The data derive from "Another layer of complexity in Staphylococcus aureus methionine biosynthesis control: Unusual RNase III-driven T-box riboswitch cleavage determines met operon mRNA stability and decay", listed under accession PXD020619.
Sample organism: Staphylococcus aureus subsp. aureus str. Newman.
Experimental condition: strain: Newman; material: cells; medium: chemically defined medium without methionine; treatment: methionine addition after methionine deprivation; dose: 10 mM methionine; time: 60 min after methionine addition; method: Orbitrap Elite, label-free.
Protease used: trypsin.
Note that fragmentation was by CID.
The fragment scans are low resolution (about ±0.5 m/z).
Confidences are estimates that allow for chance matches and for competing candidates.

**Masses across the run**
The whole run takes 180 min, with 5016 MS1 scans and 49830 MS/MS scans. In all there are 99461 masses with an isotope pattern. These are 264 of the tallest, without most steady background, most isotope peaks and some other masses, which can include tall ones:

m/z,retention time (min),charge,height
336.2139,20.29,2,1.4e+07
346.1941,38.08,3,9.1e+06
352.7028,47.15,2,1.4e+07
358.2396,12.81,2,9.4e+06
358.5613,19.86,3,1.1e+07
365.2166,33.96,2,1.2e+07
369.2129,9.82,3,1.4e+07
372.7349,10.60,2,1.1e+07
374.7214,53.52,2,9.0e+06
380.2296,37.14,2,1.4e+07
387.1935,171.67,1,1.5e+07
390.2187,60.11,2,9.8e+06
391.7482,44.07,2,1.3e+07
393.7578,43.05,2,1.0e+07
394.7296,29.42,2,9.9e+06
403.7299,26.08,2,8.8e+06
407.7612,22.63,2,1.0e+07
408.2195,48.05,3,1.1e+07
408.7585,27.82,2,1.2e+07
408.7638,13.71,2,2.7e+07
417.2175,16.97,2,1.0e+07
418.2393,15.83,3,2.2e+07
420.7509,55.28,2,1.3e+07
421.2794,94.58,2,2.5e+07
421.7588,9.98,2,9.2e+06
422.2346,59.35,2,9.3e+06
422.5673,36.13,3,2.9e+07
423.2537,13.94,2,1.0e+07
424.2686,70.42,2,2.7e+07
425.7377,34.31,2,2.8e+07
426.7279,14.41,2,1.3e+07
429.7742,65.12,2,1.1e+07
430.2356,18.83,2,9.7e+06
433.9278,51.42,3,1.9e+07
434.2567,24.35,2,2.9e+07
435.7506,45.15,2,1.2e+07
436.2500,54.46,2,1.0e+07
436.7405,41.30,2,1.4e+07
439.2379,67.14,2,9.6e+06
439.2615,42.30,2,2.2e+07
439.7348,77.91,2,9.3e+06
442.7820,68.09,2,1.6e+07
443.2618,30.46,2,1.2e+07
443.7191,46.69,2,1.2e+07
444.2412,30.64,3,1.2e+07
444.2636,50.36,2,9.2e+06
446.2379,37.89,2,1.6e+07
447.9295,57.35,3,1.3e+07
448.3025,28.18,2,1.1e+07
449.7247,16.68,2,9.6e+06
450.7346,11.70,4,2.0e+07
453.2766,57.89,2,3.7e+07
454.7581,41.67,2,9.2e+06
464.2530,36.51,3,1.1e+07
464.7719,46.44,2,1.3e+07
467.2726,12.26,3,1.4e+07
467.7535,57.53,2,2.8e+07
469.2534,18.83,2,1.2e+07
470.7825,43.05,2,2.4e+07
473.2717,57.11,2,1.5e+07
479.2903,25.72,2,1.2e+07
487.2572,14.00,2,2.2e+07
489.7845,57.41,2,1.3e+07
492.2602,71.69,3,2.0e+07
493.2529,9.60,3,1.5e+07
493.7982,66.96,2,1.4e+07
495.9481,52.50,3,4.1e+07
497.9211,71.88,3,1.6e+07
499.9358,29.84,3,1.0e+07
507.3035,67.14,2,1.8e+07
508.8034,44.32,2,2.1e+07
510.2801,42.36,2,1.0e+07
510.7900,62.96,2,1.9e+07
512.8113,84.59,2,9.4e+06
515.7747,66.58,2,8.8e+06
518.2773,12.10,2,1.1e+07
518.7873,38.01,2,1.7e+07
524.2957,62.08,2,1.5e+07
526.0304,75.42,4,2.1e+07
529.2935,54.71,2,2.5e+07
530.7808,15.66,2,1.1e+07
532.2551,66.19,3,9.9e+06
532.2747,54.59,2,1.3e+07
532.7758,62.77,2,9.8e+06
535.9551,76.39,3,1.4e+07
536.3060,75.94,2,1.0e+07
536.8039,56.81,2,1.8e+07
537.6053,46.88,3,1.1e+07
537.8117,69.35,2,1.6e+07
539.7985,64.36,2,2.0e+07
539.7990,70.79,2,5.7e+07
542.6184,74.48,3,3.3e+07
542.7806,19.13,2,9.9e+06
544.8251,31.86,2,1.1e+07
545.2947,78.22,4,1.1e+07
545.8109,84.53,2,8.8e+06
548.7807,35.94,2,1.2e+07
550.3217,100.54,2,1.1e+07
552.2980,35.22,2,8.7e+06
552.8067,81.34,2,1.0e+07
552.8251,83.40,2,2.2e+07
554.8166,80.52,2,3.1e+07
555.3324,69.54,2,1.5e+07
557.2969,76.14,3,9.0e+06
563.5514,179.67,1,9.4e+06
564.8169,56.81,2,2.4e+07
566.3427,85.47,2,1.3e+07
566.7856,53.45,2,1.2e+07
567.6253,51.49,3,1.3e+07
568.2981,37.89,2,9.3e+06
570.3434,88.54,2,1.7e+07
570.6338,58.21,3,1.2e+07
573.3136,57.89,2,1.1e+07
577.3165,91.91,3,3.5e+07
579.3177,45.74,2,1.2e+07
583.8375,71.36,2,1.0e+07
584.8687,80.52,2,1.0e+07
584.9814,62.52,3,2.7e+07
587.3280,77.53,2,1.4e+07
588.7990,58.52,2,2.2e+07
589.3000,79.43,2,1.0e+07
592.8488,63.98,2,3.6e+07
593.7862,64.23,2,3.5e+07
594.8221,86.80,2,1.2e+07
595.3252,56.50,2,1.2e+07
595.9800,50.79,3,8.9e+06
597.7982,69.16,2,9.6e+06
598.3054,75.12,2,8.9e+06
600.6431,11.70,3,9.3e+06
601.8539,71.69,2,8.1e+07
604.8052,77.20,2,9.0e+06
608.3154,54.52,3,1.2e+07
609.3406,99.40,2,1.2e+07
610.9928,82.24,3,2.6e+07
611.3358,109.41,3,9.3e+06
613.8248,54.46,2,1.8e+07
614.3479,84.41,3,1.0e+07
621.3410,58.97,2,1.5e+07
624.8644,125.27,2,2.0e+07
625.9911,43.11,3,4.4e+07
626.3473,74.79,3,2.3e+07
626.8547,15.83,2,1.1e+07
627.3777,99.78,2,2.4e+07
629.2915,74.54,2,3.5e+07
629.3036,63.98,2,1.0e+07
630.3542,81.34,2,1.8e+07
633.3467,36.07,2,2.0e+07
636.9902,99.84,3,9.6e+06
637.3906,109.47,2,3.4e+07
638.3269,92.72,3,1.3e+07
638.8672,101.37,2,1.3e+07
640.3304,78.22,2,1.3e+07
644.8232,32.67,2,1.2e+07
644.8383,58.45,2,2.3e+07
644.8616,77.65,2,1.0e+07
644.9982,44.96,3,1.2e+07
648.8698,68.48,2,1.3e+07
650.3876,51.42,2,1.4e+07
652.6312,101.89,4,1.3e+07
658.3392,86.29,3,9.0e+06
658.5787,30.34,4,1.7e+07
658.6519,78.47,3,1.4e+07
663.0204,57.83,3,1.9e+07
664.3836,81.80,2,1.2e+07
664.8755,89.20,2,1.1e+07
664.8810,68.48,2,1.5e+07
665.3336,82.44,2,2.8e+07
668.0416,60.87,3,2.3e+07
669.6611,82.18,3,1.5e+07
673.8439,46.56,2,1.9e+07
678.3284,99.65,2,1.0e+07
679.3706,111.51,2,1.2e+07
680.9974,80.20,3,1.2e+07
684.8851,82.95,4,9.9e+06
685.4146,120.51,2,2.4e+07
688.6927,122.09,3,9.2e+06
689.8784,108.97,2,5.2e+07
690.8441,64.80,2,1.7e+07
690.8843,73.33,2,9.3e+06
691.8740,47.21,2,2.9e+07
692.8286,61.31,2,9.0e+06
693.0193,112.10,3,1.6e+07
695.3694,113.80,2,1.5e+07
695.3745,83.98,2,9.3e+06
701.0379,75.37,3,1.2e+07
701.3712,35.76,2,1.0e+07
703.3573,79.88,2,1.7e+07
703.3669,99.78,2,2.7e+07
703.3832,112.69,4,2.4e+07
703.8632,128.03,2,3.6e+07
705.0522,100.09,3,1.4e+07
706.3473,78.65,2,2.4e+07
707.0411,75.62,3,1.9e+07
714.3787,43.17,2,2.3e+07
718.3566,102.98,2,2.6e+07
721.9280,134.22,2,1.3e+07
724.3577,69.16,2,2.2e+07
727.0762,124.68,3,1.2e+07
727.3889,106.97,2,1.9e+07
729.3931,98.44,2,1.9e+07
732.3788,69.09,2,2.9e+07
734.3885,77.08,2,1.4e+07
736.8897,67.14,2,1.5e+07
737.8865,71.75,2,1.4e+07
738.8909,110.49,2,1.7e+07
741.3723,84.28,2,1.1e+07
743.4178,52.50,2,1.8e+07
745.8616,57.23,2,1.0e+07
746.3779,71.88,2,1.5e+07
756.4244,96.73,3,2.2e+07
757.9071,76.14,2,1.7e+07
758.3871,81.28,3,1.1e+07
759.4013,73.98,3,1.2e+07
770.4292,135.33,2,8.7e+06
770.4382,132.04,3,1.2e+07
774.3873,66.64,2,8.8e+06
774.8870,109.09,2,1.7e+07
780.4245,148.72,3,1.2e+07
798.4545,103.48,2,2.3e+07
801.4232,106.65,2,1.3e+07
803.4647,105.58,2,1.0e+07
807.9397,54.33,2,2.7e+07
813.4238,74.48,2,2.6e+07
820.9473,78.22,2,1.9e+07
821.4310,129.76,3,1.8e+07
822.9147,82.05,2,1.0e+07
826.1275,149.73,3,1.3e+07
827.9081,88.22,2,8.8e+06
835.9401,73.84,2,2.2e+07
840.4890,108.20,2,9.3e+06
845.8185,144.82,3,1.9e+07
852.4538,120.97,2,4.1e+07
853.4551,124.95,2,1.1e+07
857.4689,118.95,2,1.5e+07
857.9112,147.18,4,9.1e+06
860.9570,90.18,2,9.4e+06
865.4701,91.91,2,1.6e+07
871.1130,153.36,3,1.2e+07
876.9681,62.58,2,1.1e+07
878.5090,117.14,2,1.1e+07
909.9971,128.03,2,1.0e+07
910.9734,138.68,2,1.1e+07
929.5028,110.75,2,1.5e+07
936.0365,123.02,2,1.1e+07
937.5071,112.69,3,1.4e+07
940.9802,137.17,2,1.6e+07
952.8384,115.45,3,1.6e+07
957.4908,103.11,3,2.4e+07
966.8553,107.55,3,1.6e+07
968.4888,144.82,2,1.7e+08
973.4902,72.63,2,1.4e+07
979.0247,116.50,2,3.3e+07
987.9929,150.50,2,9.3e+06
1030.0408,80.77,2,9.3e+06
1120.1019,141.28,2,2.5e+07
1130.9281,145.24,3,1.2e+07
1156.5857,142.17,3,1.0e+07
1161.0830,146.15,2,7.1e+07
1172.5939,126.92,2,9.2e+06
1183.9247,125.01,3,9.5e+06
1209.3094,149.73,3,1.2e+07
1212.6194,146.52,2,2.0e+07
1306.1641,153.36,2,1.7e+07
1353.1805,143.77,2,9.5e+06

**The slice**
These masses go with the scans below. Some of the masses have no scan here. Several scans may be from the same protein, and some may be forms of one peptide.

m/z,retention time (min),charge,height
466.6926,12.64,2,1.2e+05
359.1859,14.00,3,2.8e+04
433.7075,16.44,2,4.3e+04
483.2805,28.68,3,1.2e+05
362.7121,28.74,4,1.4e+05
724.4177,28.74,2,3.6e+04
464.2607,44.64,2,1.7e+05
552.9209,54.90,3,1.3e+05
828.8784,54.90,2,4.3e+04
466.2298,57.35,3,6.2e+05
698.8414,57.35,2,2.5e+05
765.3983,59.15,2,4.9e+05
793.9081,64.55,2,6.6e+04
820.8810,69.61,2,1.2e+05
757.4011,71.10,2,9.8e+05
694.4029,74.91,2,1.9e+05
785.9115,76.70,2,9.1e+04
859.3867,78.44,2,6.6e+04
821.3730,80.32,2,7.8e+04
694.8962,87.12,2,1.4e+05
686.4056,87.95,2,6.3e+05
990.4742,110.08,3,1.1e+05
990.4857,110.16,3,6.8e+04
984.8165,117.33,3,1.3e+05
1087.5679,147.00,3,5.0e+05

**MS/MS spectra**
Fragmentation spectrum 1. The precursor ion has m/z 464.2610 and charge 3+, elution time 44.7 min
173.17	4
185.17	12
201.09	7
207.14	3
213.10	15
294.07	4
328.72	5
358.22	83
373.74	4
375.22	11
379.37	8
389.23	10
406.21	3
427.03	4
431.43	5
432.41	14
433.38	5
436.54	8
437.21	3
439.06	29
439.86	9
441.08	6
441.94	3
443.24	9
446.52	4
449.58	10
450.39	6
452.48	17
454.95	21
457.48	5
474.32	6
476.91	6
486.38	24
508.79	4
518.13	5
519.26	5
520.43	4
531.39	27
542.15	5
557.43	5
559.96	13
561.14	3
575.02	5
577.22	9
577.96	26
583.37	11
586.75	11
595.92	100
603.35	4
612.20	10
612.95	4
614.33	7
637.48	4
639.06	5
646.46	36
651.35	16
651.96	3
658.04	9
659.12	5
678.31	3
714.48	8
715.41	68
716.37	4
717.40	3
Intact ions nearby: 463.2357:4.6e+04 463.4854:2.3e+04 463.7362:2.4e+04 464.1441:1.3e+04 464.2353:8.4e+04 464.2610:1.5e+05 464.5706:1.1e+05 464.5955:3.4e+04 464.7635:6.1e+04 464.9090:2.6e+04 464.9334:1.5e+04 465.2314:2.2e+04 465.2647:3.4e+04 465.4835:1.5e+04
Peptide matches: not identified

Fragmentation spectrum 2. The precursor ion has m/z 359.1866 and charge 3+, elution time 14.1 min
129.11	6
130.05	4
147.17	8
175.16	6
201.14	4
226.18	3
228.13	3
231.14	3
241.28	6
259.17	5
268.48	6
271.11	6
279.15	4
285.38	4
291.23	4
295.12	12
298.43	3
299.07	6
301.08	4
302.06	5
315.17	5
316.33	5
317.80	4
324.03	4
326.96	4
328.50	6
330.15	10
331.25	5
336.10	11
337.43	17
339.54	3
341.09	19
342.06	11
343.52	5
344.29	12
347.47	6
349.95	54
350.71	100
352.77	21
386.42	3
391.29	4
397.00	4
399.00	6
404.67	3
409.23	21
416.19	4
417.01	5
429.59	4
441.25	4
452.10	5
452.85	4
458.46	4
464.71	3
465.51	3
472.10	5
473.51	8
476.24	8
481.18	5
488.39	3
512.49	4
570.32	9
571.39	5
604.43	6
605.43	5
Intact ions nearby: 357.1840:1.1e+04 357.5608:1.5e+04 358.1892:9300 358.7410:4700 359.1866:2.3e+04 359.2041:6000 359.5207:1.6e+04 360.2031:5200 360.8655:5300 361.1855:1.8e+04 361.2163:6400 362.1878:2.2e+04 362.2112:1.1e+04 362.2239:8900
Peptide matches: none found

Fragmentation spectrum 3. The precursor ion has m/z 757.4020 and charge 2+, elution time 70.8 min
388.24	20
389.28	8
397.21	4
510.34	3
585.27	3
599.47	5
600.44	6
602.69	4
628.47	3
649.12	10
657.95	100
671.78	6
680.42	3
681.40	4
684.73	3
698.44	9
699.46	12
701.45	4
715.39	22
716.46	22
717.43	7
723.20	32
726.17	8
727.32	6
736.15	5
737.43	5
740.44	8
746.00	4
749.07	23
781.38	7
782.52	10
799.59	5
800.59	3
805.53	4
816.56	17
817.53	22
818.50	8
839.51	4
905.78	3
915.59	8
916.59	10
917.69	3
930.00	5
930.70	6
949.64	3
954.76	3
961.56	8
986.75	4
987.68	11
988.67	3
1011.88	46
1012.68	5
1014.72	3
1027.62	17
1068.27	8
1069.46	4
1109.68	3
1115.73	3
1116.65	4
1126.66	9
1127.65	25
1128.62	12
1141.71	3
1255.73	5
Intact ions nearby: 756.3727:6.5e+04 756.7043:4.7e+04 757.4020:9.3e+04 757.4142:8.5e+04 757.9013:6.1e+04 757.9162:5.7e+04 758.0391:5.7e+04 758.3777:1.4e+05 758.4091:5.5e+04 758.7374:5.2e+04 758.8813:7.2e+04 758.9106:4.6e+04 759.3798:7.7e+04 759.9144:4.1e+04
Peptide matches:
- ISPTEAVTPMVPSGK 0.99
Peaks accounted for:
388.24	y4
715.39	y7
816.56	y8
915.59	y9
1115.73	y11
599.47	b6
698.44	b7
1027.62	b10
1126.66	b11
510.34	b5-H2O
680.42	b7-H2O
781.38	b8-H2O

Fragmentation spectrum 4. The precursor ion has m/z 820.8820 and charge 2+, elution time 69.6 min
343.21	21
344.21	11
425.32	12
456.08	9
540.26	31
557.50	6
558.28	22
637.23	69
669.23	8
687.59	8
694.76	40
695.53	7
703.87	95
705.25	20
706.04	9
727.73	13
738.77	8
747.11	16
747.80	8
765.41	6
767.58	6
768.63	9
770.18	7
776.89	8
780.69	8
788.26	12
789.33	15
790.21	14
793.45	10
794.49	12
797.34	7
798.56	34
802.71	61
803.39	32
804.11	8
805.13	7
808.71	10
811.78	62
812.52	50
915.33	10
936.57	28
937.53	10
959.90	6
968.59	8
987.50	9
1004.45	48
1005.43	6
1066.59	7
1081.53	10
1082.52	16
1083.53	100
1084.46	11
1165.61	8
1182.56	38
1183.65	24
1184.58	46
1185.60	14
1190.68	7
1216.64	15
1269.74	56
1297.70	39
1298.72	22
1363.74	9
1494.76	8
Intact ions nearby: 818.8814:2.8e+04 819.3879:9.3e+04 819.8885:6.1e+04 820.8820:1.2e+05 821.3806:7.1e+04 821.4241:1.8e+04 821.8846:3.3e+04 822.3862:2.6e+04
Peptide matches:
- FSHSVFNGQPDFMK 0.99
Peaks accounted for:
425.32	y3
540.26	y4
637.23	y5
765.41	y6
936.57	y8
1083.53	y9
1182.56	y10
1269.74	y11
703.87	y12^2+
558.28	b5
705.25	b6
1004.45	b9
1216.64	b11
1363.74	b12
1494.76	b13
1066.59	y9-NH3
1165.61	y10-NH3
987.50	b9-NH3
747.80	b13^2+ or y13^2+
811.78	parent-H2O^2+
937.53	y8 isotope
1005.43	b9 isotope
1183.65	y10 isotope

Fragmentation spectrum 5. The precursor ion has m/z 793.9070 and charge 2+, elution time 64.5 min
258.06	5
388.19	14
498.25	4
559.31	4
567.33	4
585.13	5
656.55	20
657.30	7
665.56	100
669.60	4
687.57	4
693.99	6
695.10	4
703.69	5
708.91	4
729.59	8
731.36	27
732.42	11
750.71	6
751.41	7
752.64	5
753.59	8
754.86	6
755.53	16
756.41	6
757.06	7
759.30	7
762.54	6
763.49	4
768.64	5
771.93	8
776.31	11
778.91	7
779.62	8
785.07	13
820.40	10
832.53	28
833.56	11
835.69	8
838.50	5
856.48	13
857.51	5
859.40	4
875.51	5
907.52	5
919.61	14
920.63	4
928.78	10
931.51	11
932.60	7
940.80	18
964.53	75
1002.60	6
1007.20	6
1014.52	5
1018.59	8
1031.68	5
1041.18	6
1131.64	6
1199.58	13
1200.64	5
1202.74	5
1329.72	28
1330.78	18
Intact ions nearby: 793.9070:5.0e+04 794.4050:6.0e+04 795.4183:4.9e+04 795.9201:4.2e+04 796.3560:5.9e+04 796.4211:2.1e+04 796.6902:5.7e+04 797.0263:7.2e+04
Peptide matches:
- [+57.0215]-ISPTEAVTPM[+15.9949]VPSGK 0.85
Peaks accounted for:
388.19	y4
731.36	y7
832.53	y8
931.51	y9
1002.60	y10
1131.64	y11
1329.72	y13
665.56	y13^2+
708.91	y14^2+
258.06	b2
585.13	b5
755.53	b7
856.48	b8
1199.58	b11
567.33	b5-H2O
838.50	b8-H2O
656.55	b6 or y13-H2O^2+
785.07	parent-H2O^2+
732.42	y7 isotope
756.41	b7 isotope
833.56	y8 isotope
857.51	b8 isotope
932.60	y9 isotope
1200.64	b11 isotope
1330.78	y13 isotope

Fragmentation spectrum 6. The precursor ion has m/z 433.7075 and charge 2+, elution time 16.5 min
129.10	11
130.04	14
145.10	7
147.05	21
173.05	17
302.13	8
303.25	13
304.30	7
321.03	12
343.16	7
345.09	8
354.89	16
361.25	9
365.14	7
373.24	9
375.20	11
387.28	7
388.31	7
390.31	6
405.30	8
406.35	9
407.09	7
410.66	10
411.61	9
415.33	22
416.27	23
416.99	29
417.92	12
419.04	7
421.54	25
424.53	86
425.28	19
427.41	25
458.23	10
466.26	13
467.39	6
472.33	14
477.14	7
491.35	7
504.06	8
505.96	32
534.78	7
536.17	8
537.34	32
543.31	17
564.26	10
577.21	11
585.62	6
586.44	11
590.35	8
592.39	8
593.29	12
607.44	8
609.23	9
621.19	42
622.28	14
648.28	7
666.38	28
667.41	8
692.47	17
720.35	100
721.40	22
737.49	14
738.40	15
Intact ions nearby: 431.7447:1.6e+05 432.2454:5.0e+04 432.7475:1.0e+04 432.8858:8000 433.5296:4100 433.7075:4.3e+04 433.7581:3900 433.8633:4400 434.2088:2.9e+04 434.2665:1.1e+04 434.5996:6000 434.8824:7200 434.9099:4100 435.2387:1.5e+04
Peptide matches:
- M[+15.9949]AE[-18.0106]AYGVK 0.75
Peaks accounted for:
147.05	y1
303.25	y3
466.26	y4
537.34	y5
648.28	y6
564.26	b5
621.19	b6
720.35	b7
129.10	y1-H2O
302.13	a3
593.29	a6
424.53	parent-H2O^2+
622.28	b6 isotope
721.40	b7 isotope

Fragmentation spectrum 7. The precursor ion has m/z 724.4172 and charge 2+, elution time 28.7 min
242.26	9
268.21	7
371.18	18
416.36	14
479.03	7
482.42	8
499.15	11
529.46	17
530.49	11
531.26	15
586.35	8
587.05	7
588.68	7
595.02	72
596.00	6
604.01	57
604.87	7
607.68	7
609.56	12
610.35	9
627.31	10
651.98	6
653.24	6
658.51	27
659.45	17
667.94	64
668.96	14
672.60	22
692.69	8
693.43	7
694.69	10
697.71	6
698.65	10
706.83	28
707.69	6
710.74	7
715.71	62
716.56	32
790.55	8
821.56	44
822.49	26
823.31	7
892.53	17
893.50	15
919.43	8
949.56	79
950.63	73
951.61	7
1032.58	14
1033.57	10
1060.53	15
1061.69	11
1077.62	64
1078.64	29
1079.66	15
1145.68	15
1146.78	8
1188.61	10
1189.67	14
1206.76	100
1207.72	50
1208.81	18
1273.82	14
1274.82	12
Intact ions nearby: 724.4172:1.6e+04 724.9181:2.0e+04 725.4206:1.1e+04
Peptide matches:
- LKEQGAYEIIKR 0.99
Peaks accounted for:
416.36	y3
529.46	y4
658.51	y5
821.56	y6
892.53	y7
949.56	y8
1077.62	y9
1206.76	y10
604.01	y10^2+
667.94	y11^2+
242.26	b2
371.18	b3
627.31	b6
790.55	b7
919.43	b8
1032.58	b9
1145.68	b10
1273.82	b11
1189.67	y10-NH3
595.02	y10-H2O^2+
482.42	b4-NH3
715.71	parent-H2O^2+
822.49	y6 isotope
1033.57	b9 isotope
1078.64	y9 isotope
1146.78	b10 isotope
1207.72	y10 isotope
1274.82	b11 isotope

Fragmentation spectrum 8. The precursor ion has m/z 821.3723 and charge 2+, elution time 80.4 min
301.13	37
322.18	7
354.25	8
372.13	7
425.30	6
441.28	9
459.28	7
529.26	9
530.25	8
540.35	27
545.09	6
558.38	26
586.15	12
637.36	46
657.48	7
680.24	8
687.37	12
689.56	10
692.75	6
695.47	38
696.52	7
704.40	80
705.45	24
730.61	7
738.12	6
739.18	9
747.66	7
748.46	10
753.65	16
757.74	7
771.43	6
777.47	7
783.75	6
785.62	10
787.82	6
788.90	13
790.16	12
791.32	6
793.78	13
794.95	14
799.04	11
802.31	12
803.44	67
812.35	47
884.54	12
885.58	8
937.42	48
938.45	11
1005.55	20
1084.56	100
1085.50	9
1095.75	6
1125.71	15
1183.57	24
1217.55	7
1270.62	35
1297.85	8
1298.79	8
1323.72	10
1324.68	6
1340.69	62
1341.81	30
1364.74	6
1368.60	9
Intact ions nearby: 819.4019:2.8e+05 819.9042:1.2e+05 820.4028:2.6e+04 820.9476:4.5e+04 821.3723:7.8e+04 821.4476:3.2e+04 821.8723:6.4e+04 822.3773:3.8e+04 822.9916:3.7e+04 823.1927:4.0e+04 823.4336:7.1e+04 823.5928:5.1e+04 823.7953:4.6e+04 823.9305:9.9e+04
Against scan 4, this peptide measures about 0.98 Da heavier. Recurring here: that scan's b5, b6, y3 and y5.
Peptide matches:
- FSHSVFN[+0.9840]GQPDFMK 0.75
- FSHSVFNGQ[+0.9840]PDFMK 0.20
Too few site-determining ions to place the modification firmly.
Peaks accounted for, taking the likeliest candidate:
425.30	y3
637.36	y5
937.42	y8
1084.56	y9
1183.57	y10
1270.62	y11
704.40	y12^2+
372.13	b3
459.28	b4
558.38	b5
705.45	b6
1005.55	b9
1217.55	b11
1364.74	b12
695.47	y12-H2O^2+
354.25	b3-H2O
441.28	b4-H2O
687.37	b6-H2O
803.44	b7-NH3
540.35	y4 or b5-H2O
812.35	parent-H2O^2+
938.45	y8 isotope

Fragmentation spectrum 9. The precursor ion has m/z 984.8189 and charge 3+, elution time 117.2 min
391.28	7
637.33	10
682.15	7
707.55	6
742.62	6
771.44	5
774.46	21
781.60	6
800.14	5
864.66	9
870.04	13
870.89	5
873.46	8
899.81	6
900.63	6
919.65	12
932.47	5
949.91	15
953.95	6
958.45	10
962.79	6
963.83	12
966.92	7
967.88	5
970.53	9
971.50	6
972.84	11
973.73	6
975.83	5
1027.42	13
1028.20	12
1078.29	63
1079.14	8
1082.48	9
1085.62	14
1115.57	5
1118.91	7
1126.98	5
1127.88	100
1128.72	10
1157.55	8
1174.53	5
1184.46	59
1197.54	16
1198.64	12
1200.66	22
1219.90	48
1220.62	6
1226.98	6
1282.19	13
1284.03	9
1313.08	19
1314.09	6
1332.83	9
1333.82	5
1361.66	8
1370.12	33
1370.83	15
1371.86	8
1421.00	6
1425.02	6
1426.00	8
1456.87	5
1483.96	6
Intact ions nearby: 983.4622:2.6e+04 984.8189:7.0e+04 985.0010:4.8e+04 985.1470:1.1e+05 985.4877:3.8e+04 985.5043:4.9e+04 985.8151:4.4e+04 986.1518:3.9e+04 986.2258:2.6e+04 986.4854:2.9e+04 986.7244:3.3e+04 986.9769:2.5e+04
Peptide matches:
- ITNGEAIVTTDVGQHQMWAAQFYPFK 0.99
Peaks accounted for:
391.28	y3
1157.55	y9
870.04	y14^2+
919.65	y15^2+
1078.29	y18^2+
1127.88	y19^2+
1184.46	y20^2+
1219.90	y21^2+
1284.03	y22^2+
1313.08	y23^2+
1370.12	y24^2+
1115.57	b11
1197.54	b12-NH3
1027.42	y17^2+ or b19^2+
1198.64	b12-NH3 isotope

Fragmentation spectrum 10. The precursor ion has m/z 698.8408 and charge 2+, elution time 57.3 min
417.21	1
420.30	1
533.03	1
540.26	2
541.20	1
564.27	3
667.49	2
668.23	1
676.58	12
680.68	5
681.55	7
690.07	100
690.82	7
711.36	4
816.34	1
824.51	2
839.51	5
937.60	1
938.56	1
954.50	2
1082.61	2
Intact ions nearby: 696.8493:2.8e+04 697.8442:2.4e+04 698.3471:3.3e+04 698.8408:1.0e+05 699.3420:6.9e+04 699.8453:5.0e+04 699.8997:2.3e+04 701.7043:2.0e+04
Peptide matches:
- QWQDKFFNQR 0.99
Peaks accounted for:
417.21	y3
564.27	y4
711.36	y5
839.51	y6
954.50	y7
1082.61	y8
540.26	b4-H2O
816.34	b6-NH3
690.07	parent-H2O^2+

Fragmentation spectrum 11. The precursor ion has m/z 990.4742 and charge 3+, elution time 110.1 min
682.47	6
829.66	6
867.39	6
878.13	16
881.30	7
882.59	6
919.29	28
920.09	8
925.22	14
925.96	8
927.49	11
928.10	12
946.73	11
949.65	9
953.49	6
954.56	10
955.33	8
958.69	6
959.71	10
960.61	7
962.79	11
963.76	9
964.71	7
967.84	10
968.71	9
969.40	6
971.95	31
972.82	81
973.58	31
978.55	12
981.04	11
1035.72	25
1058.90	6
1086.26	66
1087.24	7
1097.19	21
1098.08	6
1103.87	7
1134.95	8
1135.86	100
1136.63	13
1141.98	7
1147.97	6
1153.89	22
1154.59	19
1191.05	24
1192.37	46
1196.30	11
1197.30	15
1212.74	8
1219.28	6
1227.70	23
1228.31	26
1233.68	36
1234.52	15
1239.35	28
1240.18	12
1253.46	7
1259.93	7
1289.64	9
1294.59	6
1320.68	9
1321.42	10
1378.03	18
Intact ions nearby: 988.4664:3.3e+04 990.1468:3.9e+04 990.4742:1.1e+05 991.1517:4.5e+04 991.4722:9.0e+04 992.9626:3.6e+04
Peptide matches:
- ITN[+0.9840]GEAIVTTDVGQHQM[+15.9949]WAAQFYPFK 0.75
- ITNGEAIVTTDVGQHQ[+0.9840]M[+15.9949]WAAQFYPFK 0.10
- ITNGEAIVTTDVGQ[+0.9840]HQM[+15.9949]WAAQFYPFK 0.05
Too few site-determining ions to place the modification firmly.
Peaks accounted for, taking the likeliest candidate:
878.13	y14^2+
927.49	y15^2+
1086.26	y18^2+
1135.86	y19^2+
1192.37	y20^2+
1227.70	y21^2+
1320.68	y23^2+
1378.03	y24^2+
1134.95	b21^2+
953.49	y8-H2O
954.56	y8-NH3
682.47	b7-H2O
1035.72	y17^2+ or b19^2+

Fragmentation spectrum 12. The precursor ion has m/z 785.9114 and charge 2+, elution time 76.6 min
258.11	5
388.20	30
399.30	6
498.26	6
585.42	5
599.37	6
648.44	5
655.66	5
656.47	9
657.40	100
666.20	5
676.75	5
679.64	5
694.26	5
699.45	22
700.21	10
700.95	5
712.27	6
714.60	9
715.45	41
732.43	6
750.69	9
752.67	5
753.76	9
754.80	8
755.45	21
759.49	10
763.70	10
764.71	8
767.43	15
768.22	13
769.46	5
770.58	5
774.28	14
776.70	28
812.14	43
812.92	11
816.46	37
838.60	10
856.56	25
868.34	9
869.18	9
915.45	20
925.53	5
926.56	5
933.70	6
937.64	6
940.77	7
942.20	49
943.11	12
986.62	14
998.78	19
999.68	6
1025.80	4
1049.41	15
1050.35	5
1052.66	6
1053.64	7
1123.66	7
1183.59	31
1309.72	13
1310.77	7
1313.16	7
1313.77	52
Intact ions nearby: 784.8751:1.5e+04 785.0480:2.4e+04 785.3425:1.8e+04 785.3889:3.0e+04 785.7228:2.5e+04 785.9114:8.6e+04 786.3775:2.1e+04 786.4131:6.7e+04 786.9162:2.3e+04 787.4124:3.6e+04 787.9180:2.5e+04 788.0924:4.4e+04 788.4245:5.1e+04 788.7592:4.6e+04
Compared with scan 3, this peptide measures about 57.02 Da heavier. Recurring here: scan 3's y4, y7, y8 and y9. Shifted by that mass: scan 3's b6 to 656.47, b7 to 755.45, b11 to 1183.59.
Peptide matches:
- [+57.0215]-ISPTEAVTPMVPSGK 0.85
Peaks accounted for:
388.20	y4
715.45	y7
816.46	y8
915.45	y9
986.62	y10
1313.77	y13
657.40	y13^2+
700.95	y14^2+
258.11	b2
585.42	b5
656.47	b6
755.45	b7
856.56	b8
1183.59	b11
925.53	a9

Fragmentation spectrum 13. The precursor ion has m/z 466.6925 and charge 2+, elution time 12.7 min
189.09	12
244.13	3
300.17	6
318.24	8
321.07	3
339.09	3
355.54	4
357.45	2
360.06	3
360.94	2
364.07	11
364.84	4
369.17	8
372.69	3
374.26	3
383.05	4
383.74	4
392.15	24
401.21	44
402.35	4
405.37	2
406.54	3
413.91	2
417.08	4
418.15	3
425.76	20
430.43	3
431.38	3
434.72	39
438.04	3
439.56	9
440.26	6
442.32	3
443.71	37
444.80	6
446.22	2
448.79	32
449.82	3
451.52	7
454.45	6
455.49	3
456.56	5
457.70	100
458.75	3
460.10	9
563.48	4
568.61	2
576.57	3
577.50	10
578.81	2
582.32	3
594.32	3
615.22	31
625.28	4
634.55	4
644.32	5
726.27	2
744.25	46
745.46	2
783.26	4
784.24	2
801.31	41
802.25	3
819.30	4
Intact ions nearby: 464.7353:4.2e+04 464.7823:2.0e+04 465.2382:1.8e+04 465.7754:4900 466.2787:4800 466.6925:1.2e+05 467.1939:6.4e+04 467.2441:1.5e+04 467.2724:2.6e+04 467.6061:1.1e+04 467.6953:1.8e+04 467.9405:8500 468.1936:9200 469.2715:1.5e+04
Peptide matches:
- SNHEM[+15.9949]EGL 0.95
Peaks accounted for:
189.09	y2
318.24	y3
594.32	y5
339.09	b3
615.22	b5
744.25	b6
801.31	b7
401.21	b7^2+
300.17	y3-H2O
321.07	b3-H2O
726.27	b6-H2O
783.26	b7-H2O
392.15	b7-H2O^2+
457.70	parent-H2O^2+
802.25	b7 isotope

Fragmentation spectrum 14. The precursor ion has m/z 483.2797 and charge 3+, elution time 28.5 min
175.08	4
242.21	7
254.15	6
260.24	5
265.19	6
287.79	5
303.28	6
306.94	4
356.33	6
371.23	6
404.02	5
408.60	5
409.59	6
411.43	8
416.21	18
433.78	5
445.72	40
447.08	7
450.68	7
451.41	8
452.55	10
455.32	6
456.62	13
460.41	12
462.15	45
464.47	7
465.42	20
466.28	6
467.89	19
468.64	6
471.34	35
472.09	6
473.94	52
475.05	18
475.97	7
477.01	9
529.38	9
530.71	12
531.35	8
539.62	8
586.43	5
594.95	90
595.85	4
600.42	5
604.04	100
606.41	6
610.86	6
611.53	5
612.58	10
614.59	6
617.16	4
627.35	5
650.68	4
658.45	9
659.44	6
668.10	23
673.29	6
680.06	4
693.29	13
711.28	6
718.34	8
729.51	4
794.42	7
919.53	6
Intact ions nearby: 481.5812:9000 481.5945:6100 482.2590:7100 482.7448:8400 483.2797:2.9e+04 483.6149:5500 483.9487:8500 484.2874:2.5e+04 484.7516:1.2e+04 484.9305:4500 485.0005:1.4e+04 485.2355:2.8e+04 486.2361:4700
Same neutral mass as scan 7, in a different charge state and at about the same time. Recurring here: scan 7's b3, b6, b8, y3, y4, y5, y10^2+ and y11^2+.
Peptide matches:
- LKEQGAYEIIKR 0.99
Peaks accounted for:
175.08	y1
303.28	y2
416.21	y3
529.38	y4
658.45	y5
411.43	y6^2+
539.62	y9^2+
604.04	y10^2+
668.10	y11^2+
445.72	y11^3+
242.21	b2
371.23	b3
627.35	b6
919.53	b8
460.41	b8^2+
594.95	y10-H2O^2+
451.41	b8-H2O^2+
471.34	a4

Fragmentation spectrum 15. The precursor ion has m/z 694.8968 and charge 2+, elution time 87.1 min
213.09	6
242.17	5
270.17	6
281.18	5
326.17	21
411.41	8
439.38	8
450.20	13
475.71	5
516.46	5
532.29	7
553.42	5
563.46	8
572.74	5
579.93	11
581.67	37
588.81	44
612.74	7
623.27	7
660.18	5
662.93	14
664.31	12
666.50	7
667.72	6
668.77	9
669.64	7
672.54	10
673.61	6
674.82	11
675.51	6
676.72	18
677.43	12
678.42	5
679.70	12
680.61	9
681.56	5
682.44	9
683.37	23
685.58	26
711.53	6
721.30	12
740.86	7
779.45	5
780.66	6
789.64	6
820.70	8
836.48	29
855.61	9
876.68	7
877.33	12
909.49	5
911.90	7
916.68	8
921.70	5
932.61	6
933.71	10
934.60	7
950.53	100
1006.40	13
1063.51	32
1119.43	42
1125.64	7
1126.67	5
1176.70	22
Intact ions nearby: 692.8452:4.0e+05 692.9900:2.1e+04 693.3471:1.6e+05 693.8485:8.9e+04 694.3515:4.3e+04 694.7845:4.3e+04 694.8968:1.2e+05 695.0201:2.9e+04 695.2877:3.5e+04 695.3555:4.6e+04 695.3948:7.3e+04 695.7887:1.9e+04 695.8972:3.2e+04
Peptide matches:
- IVLINN[+0.9840]GTLGM[+15.9949]VK 0.99
Peaks accounted for:
450.20	y4
563.46	y5
664.31	y6
721.30	y7
836.48	y8
950.53	y9
475.71	y9^2+
1063.51	y10
532.29	y10^2+
1176.70	y11
588.81	y11^2+
213.09	b2
326.17	b3
439.38	b4
553.42	b5
579.93	y11-H2O^2+
1125.64	b11-H2O
411.41	a4

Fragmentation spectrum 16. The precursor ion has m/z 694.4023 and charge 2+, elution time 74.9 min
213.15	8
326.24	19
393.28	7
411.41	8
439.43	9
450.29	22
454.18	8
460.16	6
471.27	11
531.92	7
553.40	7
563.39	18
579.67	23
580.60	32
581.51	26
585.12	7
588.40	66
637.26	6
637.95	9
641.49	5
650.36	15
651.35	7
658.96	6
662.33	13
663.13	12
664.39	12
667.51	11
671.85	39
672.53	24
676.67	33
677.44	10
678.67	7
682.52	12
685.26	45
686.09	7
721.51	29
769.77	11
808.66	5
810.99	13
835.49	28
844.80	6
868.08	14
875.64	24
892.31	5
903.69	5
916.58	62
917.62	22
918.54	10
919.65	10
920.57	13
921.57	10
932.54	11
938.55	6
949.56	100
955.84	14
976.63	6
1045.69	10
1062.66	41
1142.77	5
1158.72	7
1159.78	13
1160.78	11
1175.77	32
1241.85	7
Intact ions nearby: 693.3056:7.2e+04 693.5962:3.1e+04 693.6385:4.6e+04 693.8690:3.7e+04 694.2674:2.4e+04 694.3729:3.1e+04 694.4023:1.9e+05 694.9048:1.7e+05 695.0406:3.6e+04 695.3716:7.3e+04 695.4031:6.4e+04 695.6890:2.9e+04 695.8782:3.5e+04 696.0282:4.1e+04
Compared with scan 15, the neutral mass is about 0.99 Da lighter. Recurring here: that scan's b4, b5, y4, y5, y6, y7, y10^2+ and y11^2+.
Peptide matches:
- IVLINNGTLGM[+15.9949]VK 0.99
Peaks accounted for:
393.28	y3
450.29	y4
563.39	y5
664.39	y6
721.51	y7
835.49	y8
949.56	y9
1062.66	y10
531.92	y10^2+
1175.77	y11
588.40	y11^2+
637.95	y12^2+
213.15	b2
326.24	b3
439.43	b4
553.40	b5
667.51	b6
938.55	b9
1142.77	b11
1241.85	b12
932.54	y9-NH3
1045.69	y10-NH3
1158.72	y11-NH3
650.36	b6-NH3
808.66	b8-NH3
920.57	b9-H2O
411.41	a4
685.26	parent-H2O^2+
651.35	b6-NH3 isotope

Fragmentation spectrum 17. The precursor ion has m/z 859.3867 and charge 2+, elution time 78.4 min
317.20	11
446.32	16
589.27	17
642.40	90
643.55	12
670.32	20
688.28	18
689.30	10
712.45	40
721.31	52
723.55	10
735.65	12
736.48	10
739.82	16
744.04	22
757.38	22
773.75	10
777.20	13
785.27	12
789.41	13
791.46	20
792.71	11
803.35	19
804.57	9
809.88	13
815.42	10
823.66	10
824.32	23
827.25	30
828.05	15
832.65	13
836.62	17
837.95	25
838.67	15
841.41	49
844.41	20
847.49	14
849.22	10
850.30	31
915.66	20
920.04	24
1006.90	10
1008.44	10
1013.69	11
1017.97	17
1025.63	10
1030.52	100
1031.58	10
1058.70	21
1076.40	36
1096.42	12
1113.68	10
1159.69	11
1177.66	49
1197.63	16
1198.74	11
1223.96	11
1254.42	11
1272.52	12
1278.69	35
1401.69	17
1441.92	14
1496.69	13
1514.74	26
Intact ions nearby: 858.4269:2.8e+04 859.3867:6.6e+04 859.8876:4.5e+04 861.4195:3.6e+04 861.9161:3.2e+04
Peptide matches:
- FEYTM[+15.9949]N[+0.9840]GTDPVELGK 0.99
Peaks accounted for:
317.20	y3
446.32	y4
642.40	y6
757.38	y7
915.66	y9
1030.52	y10
1177.66	y11
1278.69	y12
721.31	y13^2+
688.28	b5
803.35	b6
1076.40	b9
1272.52	b11
1401.69	b12
1514.74	b13
712.45	y13-H2O^2+
670.32	b5-H2O
785.27	b6-H2O
1496.69	b13-H2O
850.30	parent-H2O^2+
643.55	y6 isotope
689.30	b5 isotope
1031.58	y10 isotope

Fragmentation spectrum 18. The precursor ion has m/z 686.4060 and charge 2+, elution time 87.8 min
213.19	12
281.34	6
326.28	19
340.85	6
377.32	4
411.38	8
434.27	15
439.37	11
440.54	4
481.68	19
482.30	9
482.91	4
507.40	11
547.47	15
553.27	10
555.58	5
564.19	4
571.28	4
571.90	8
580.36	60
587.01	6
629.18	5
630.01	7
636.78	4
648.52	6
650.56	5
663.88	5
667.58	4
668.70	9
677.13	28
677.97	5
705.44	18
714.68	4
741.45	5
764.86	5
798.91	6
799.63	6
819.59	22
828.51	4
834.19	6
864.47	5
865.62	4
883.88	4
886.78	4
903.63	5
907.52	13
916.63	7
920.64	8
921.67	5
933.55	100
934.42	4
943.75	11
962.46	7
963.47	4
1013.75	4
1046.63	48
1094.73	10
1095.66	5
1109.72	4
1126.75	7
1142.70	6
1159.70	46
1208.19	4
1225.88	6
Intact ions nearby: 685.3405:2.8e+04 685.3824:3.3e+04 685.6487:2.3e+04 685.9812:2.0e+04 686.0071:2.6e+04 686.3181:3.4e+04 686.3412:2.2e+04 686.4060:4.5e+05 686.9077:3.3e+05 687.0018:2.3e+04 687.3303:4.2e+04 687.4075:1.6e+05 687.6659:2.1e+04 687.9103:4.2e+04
Compared with scan 16, this peptide measures about 15.99 Da lighter. Shared peaks include that scan's b2, b3, b4, b5 and b6. Moved by the same mass: that scan's b11 to 1126.75, b12 to 1225.88, y3 to 377.32, y4 to 434.27, y5 to 547.47.
Peptide matches:
- IVLINNGTLGMVK 0.99
Peaks accounted for:
377.32	y3
434.27	y4
547.47	y5
648.52	y6
705.44	y7
819.59	y8
933.55	y9
1046.63	y10
1159.70	y11
580.36	y11^2+
630.01	y12^2+
213.19	b2
326.28	b3
439.37	b4
553.27	b5
667.58	b6
1126.75	b11
1225.88	b12
1142.70	y11-NH3
920.64	b9-H2O
1109.72	b11-NH3
411.38	a4
440.54	b4 isotope
934.42	y9 isotope

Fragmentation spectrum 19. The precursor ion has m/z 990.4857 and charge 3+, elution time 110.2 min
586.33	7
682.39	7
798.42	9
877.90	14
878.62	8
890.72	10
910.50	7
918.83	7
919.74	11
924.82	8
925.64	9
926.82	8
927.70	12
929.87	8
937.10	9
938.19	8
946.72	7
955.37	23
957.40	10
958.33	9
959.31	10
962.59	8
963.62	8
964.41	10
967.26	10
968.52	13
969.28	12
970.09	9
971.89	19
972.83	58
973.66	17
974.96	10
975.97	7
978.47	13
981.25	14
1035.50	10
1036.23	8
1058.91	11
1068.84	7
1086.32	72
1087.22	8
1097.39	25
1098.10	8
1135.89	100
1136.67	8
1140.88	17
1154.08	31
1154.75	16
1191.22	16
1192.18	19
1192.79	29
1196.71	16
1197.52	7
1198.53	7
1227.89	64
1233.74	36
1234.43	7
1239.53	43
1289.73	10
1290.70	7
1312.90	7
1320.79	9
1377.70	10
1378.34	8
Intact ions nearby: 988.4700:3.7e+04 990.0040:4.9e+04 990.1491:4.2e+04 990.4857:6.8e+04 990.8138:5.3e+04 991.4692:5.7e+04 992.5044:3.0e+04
Peptide matches:
- ITNGEAIVTTDVGQHQM[+15.9949]WAAQFYPFK via the M+1 peak 0.80
- ITNGEAIVTTDVGQHQMW[+15.9949]AAQFYPFK via the M+1 peak 0.05
Too few site-determining ions to place the modification firmly.
Peaks accounted for, taking the likeliest candidate:
877.90	y14^2+
927.70	y15^2+
1086.32	y18^2+
1135.89	y19^2+
1192.18	y20^2+
1227.89	y21^2+
1320.79	y23^2+
1377.70	y24^2+
586.33	b6
798.42	b8
1289.73	b23^2+
682.39	b7-NH3
1196.71	b12-H2O

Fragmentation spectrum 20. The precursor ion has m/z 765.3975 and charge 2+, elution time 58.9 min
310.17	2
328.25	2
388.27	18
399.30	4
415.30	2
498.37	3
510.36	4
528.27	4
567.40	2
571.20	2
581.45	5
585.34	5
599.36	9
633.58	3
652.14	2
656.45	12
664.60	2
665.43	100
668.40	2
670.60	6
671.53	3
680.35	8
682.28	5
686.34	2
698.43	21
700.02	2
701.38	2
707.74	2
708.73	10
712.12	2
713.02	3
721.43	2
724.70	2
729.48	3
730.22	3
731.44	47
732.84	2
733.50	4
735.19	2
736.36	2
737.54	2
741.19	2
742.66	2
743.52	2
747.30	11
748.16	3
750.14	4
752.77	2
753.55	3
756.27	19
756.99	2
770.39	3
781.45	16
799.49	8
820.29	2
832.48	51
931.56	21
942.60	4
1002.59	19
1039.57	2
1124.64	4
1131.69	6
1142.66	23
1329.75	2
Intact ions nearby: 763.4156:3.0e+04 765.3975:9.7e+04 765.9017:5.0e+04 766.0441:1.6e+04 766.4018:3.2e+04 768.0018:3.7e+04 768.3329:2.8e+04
Against scan 5, the neutral mass is about 57.02 Da lighter. The peaks in common include that scan's y7, y8, y9, y10, y11, y13, y13^2+ and y14^2+. Shifted by that mass: that scan's b5 to 528.27, b7 to 698.43, b8 to 799.49, b11 to 1142.66.
Peptide matches:
- ISPTEAVTPM[+15.9949]VPSGK 0.99
Peaks accounted for:
388.27	y4
731.44	y7
832.48	y8
931.56	y9
1002.59	y10
1131.69	y11
1329.75	y13
665.43	y13^2+
708.73	y14^2+
399.30	b4
528.27	b5
599.36	b6
698.43	b7
799.49	b8
1142.66	b11
656.45	y13-H2O^2+
510.36	b5-H2O
581.45	b6-H2O
680.35	b7-H2O
781.45	b8-H2O
1124.64	b11-H2O
756.27	parent-H2O^2+

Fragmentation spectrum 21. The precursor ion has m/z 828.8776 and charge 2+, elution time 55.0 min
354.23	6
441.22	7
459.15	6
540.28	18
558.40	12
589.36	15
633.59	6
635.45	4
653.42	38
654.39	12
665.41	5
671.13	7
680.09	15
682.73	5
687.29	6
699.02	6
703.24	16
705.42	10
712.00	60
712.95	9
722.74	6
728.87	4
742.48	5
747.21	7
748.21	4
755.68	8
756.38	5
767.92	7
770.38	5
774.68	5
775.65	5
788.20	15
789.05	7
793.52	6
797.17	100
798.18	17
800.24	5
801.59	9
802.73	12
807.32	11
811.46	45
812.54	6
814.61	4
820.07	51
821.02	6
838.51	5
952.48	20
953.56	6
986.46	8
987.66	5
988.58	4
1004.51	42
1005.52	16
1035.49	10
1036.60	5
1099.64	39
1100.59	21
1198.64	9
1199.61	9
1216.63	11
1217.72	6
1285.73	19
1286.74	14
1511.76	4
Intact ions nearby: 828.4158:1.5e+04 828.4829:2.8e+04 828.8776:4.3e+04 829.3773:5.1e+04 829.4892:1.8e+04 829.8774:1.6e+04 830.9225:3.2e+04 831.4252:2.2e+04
Relative to scan 4, this peptide measures about 15.99 Da heavier. The peaks in common include that scan's b5, b6, b9 and b11. Shifted by that mass: that scan's y5 to 653.42, y8 to 952.48, y9 to 1099.64, y10 to 1198.64, y11 to 1285.73.
Peptide matches:
- FSHSVFNGQPDFM[+15.9949]K 0.99
Peaks accounted for:
653.42	y5
838.51	y7
952.48	y8
1099.64	y9
1198.64	y10
1285.73	y11
712.00	y12^2+
459.15	b4
558.40	b5
705.42	b6
1004.51	b9
1216.63	b11
635.45	y5-H2O
354.23	b3-H2O
540.28	b5-H2O
687.29	b6-H2O
801.59	b7-H2O
986.46	b9-H2O
1199.61	b11-NH3
820.07	parent-H2O^2+
654.39	y5 isotope
953.56	y8 isotope
1005.52	b9 isotope
1100.59	y9 isotope
1217.72	b11 isotope
1286.74	y11 isotope

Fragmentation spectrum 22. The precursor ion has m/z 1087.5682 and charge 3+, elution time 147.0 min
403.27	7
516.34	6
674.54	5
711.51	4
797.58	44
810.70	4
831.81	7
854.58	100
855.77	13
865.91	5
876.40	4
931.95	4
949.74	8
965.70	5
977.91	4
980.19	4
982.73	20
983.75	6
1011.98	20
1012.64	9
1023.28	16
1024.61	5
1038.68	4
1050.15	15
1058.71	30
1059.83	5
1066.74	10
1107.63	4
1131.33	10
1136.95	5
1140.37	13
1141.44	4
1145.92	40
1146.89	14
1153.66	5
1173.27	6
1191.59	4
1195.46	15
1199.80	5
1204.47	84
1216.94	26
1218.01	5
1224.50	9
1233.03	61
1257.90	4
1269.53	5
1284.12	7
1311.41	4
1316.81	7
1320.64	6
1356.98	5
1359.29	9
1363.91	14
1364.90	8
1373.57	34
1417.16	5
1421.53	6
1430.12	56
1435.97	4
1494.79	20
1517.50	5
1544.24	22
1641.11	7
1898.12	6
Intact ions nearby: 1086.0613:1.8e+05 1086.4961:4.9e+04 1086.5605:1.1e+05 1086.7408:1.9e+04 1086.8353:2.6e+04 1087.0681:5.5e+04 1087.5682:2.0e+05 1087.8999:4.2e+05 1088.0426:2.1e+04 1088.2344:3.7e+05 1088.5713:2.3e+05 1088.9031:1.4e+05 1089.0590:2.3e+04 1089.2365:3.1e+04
Peptide matches:
- GFLIDKPEQLEEQLDAAFAYQGPALIEVR 0.99
Peaks accounted for:
516.34	y4
797.58	y7
854.58	y8
982.73	y9
1145.92	y10
1216.94	y11
1363.91	y12
931.95	y17^2+
674.54	b6
1641.11	b14
1898.12	b17
949.74	b17^2+
1023.28	b18^2+
1058.71	b19^2+
1140.37	b20^2+
1204.47	b21^2+
1233.03	b22^2+
1316.81	b24^2+
1373.57	b25^2+
1430.12	b26^2+
1544.24	b28^2+
965.70	y9-NH3
1199.80	y11-NH3
1131.33	b20-H2O^2+
1195.46	b21-H2O^2+
855.77	y8 isotope
983.75	y9 isotope
1146.89	y10 isotope
1218.01	y11 isotope
1364.90	y12 isotope

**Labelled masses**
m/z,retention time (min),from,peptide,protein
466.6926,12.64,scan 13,SNHEM[+15.9949]EGL,ilvB
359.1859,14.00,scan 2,unassigned,-
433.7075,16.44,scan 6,M[+15.9949]AE[-18.0106]AYGVK (uncertain),"ilvB, if the peptide is right"
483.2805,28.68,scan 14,LKEQGAYEIIKR,hemC
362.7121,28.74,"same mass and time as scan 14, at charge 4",LKEQGAYEIIKR,hemC
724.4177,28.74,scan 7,LKEQGAYEIIKR,hemC
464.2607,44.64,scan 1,unassigned,-
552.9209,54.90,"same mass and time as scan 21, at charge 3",FSHSVFNGQPDFM[+15.9949]K,ilvB
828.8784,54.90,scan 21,FSHSVFNGQPDFM[+15.9949]K,ilvB
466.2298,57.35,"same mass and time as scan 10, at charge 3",QWQDKFFNQR,ilvB
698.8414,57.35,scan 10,QWQDKFFNQR,ilvB
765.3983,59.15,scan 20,ISPTEAVTPM[+15.9949]VPSGK,ilvB
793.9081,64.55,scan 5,[+57.0215]-ISPTEAVTPM[+15.9949]VPSGK,ilvB
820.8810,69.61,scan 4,FSHSVFNGQPDFMK,ilvB
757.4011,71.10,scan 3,ISPTEAVTPMVPSGK,ilvB
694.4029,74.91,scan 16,IVLINNGTLGM[+15.9949]VK,ilvB
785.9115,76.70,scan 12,[+57.0215]-ISPTEAVTPMVPSGK,ilvB
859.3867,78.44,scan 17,FEYTM[+15.9949]N[+0.9840]GTDPVELGK,hemC
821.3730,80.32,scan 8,FSHSVFN[+0.9840]GQPDFMK (site uncertain),ilvB
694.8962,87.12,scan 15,IVLINN[+0.9840]GTLGM[+15.9949]VK,ilvB
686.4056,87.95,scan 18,IVLINNGTLGMVK,ilvB
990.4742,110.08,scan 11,ITN[+0.9840]GEAIVTTDVGQHQM[+15.9949]WAAQFYPFK (site uncertain),ilvB
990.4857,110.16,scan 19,ITNGEAIVTTDVGQHQM[+15.9949]WAAQFYPFK via the M+1 peak (site uncertain),ilvB
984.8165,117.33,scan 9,ITNGEAIVTTDVGQHQMWAAQFYPFK,ilvB
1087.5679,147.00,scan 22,GFLIDKPEQLEEQLDAAFAYQGPALIEVR,ilvB

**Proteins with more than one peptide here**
- Scans 3, 4, 5, 8, 9, 10, 11, 12, 13, 15, 16, 18, 19, 20, 21 and 22: 7 peptides of Acetolactate synthase (ilvB, A0A0H3K9N7). These scans cover residues 407-432, 493-529 and 538-589 of its 589 residues. Scan 6 may belong here too.
- Scans 7, 14 and 17: 2 peptides of Porphobilinogen deaminase (hemC, A6QHK4). These scans cover residues 272-286 and 292-303 of its 308 residues.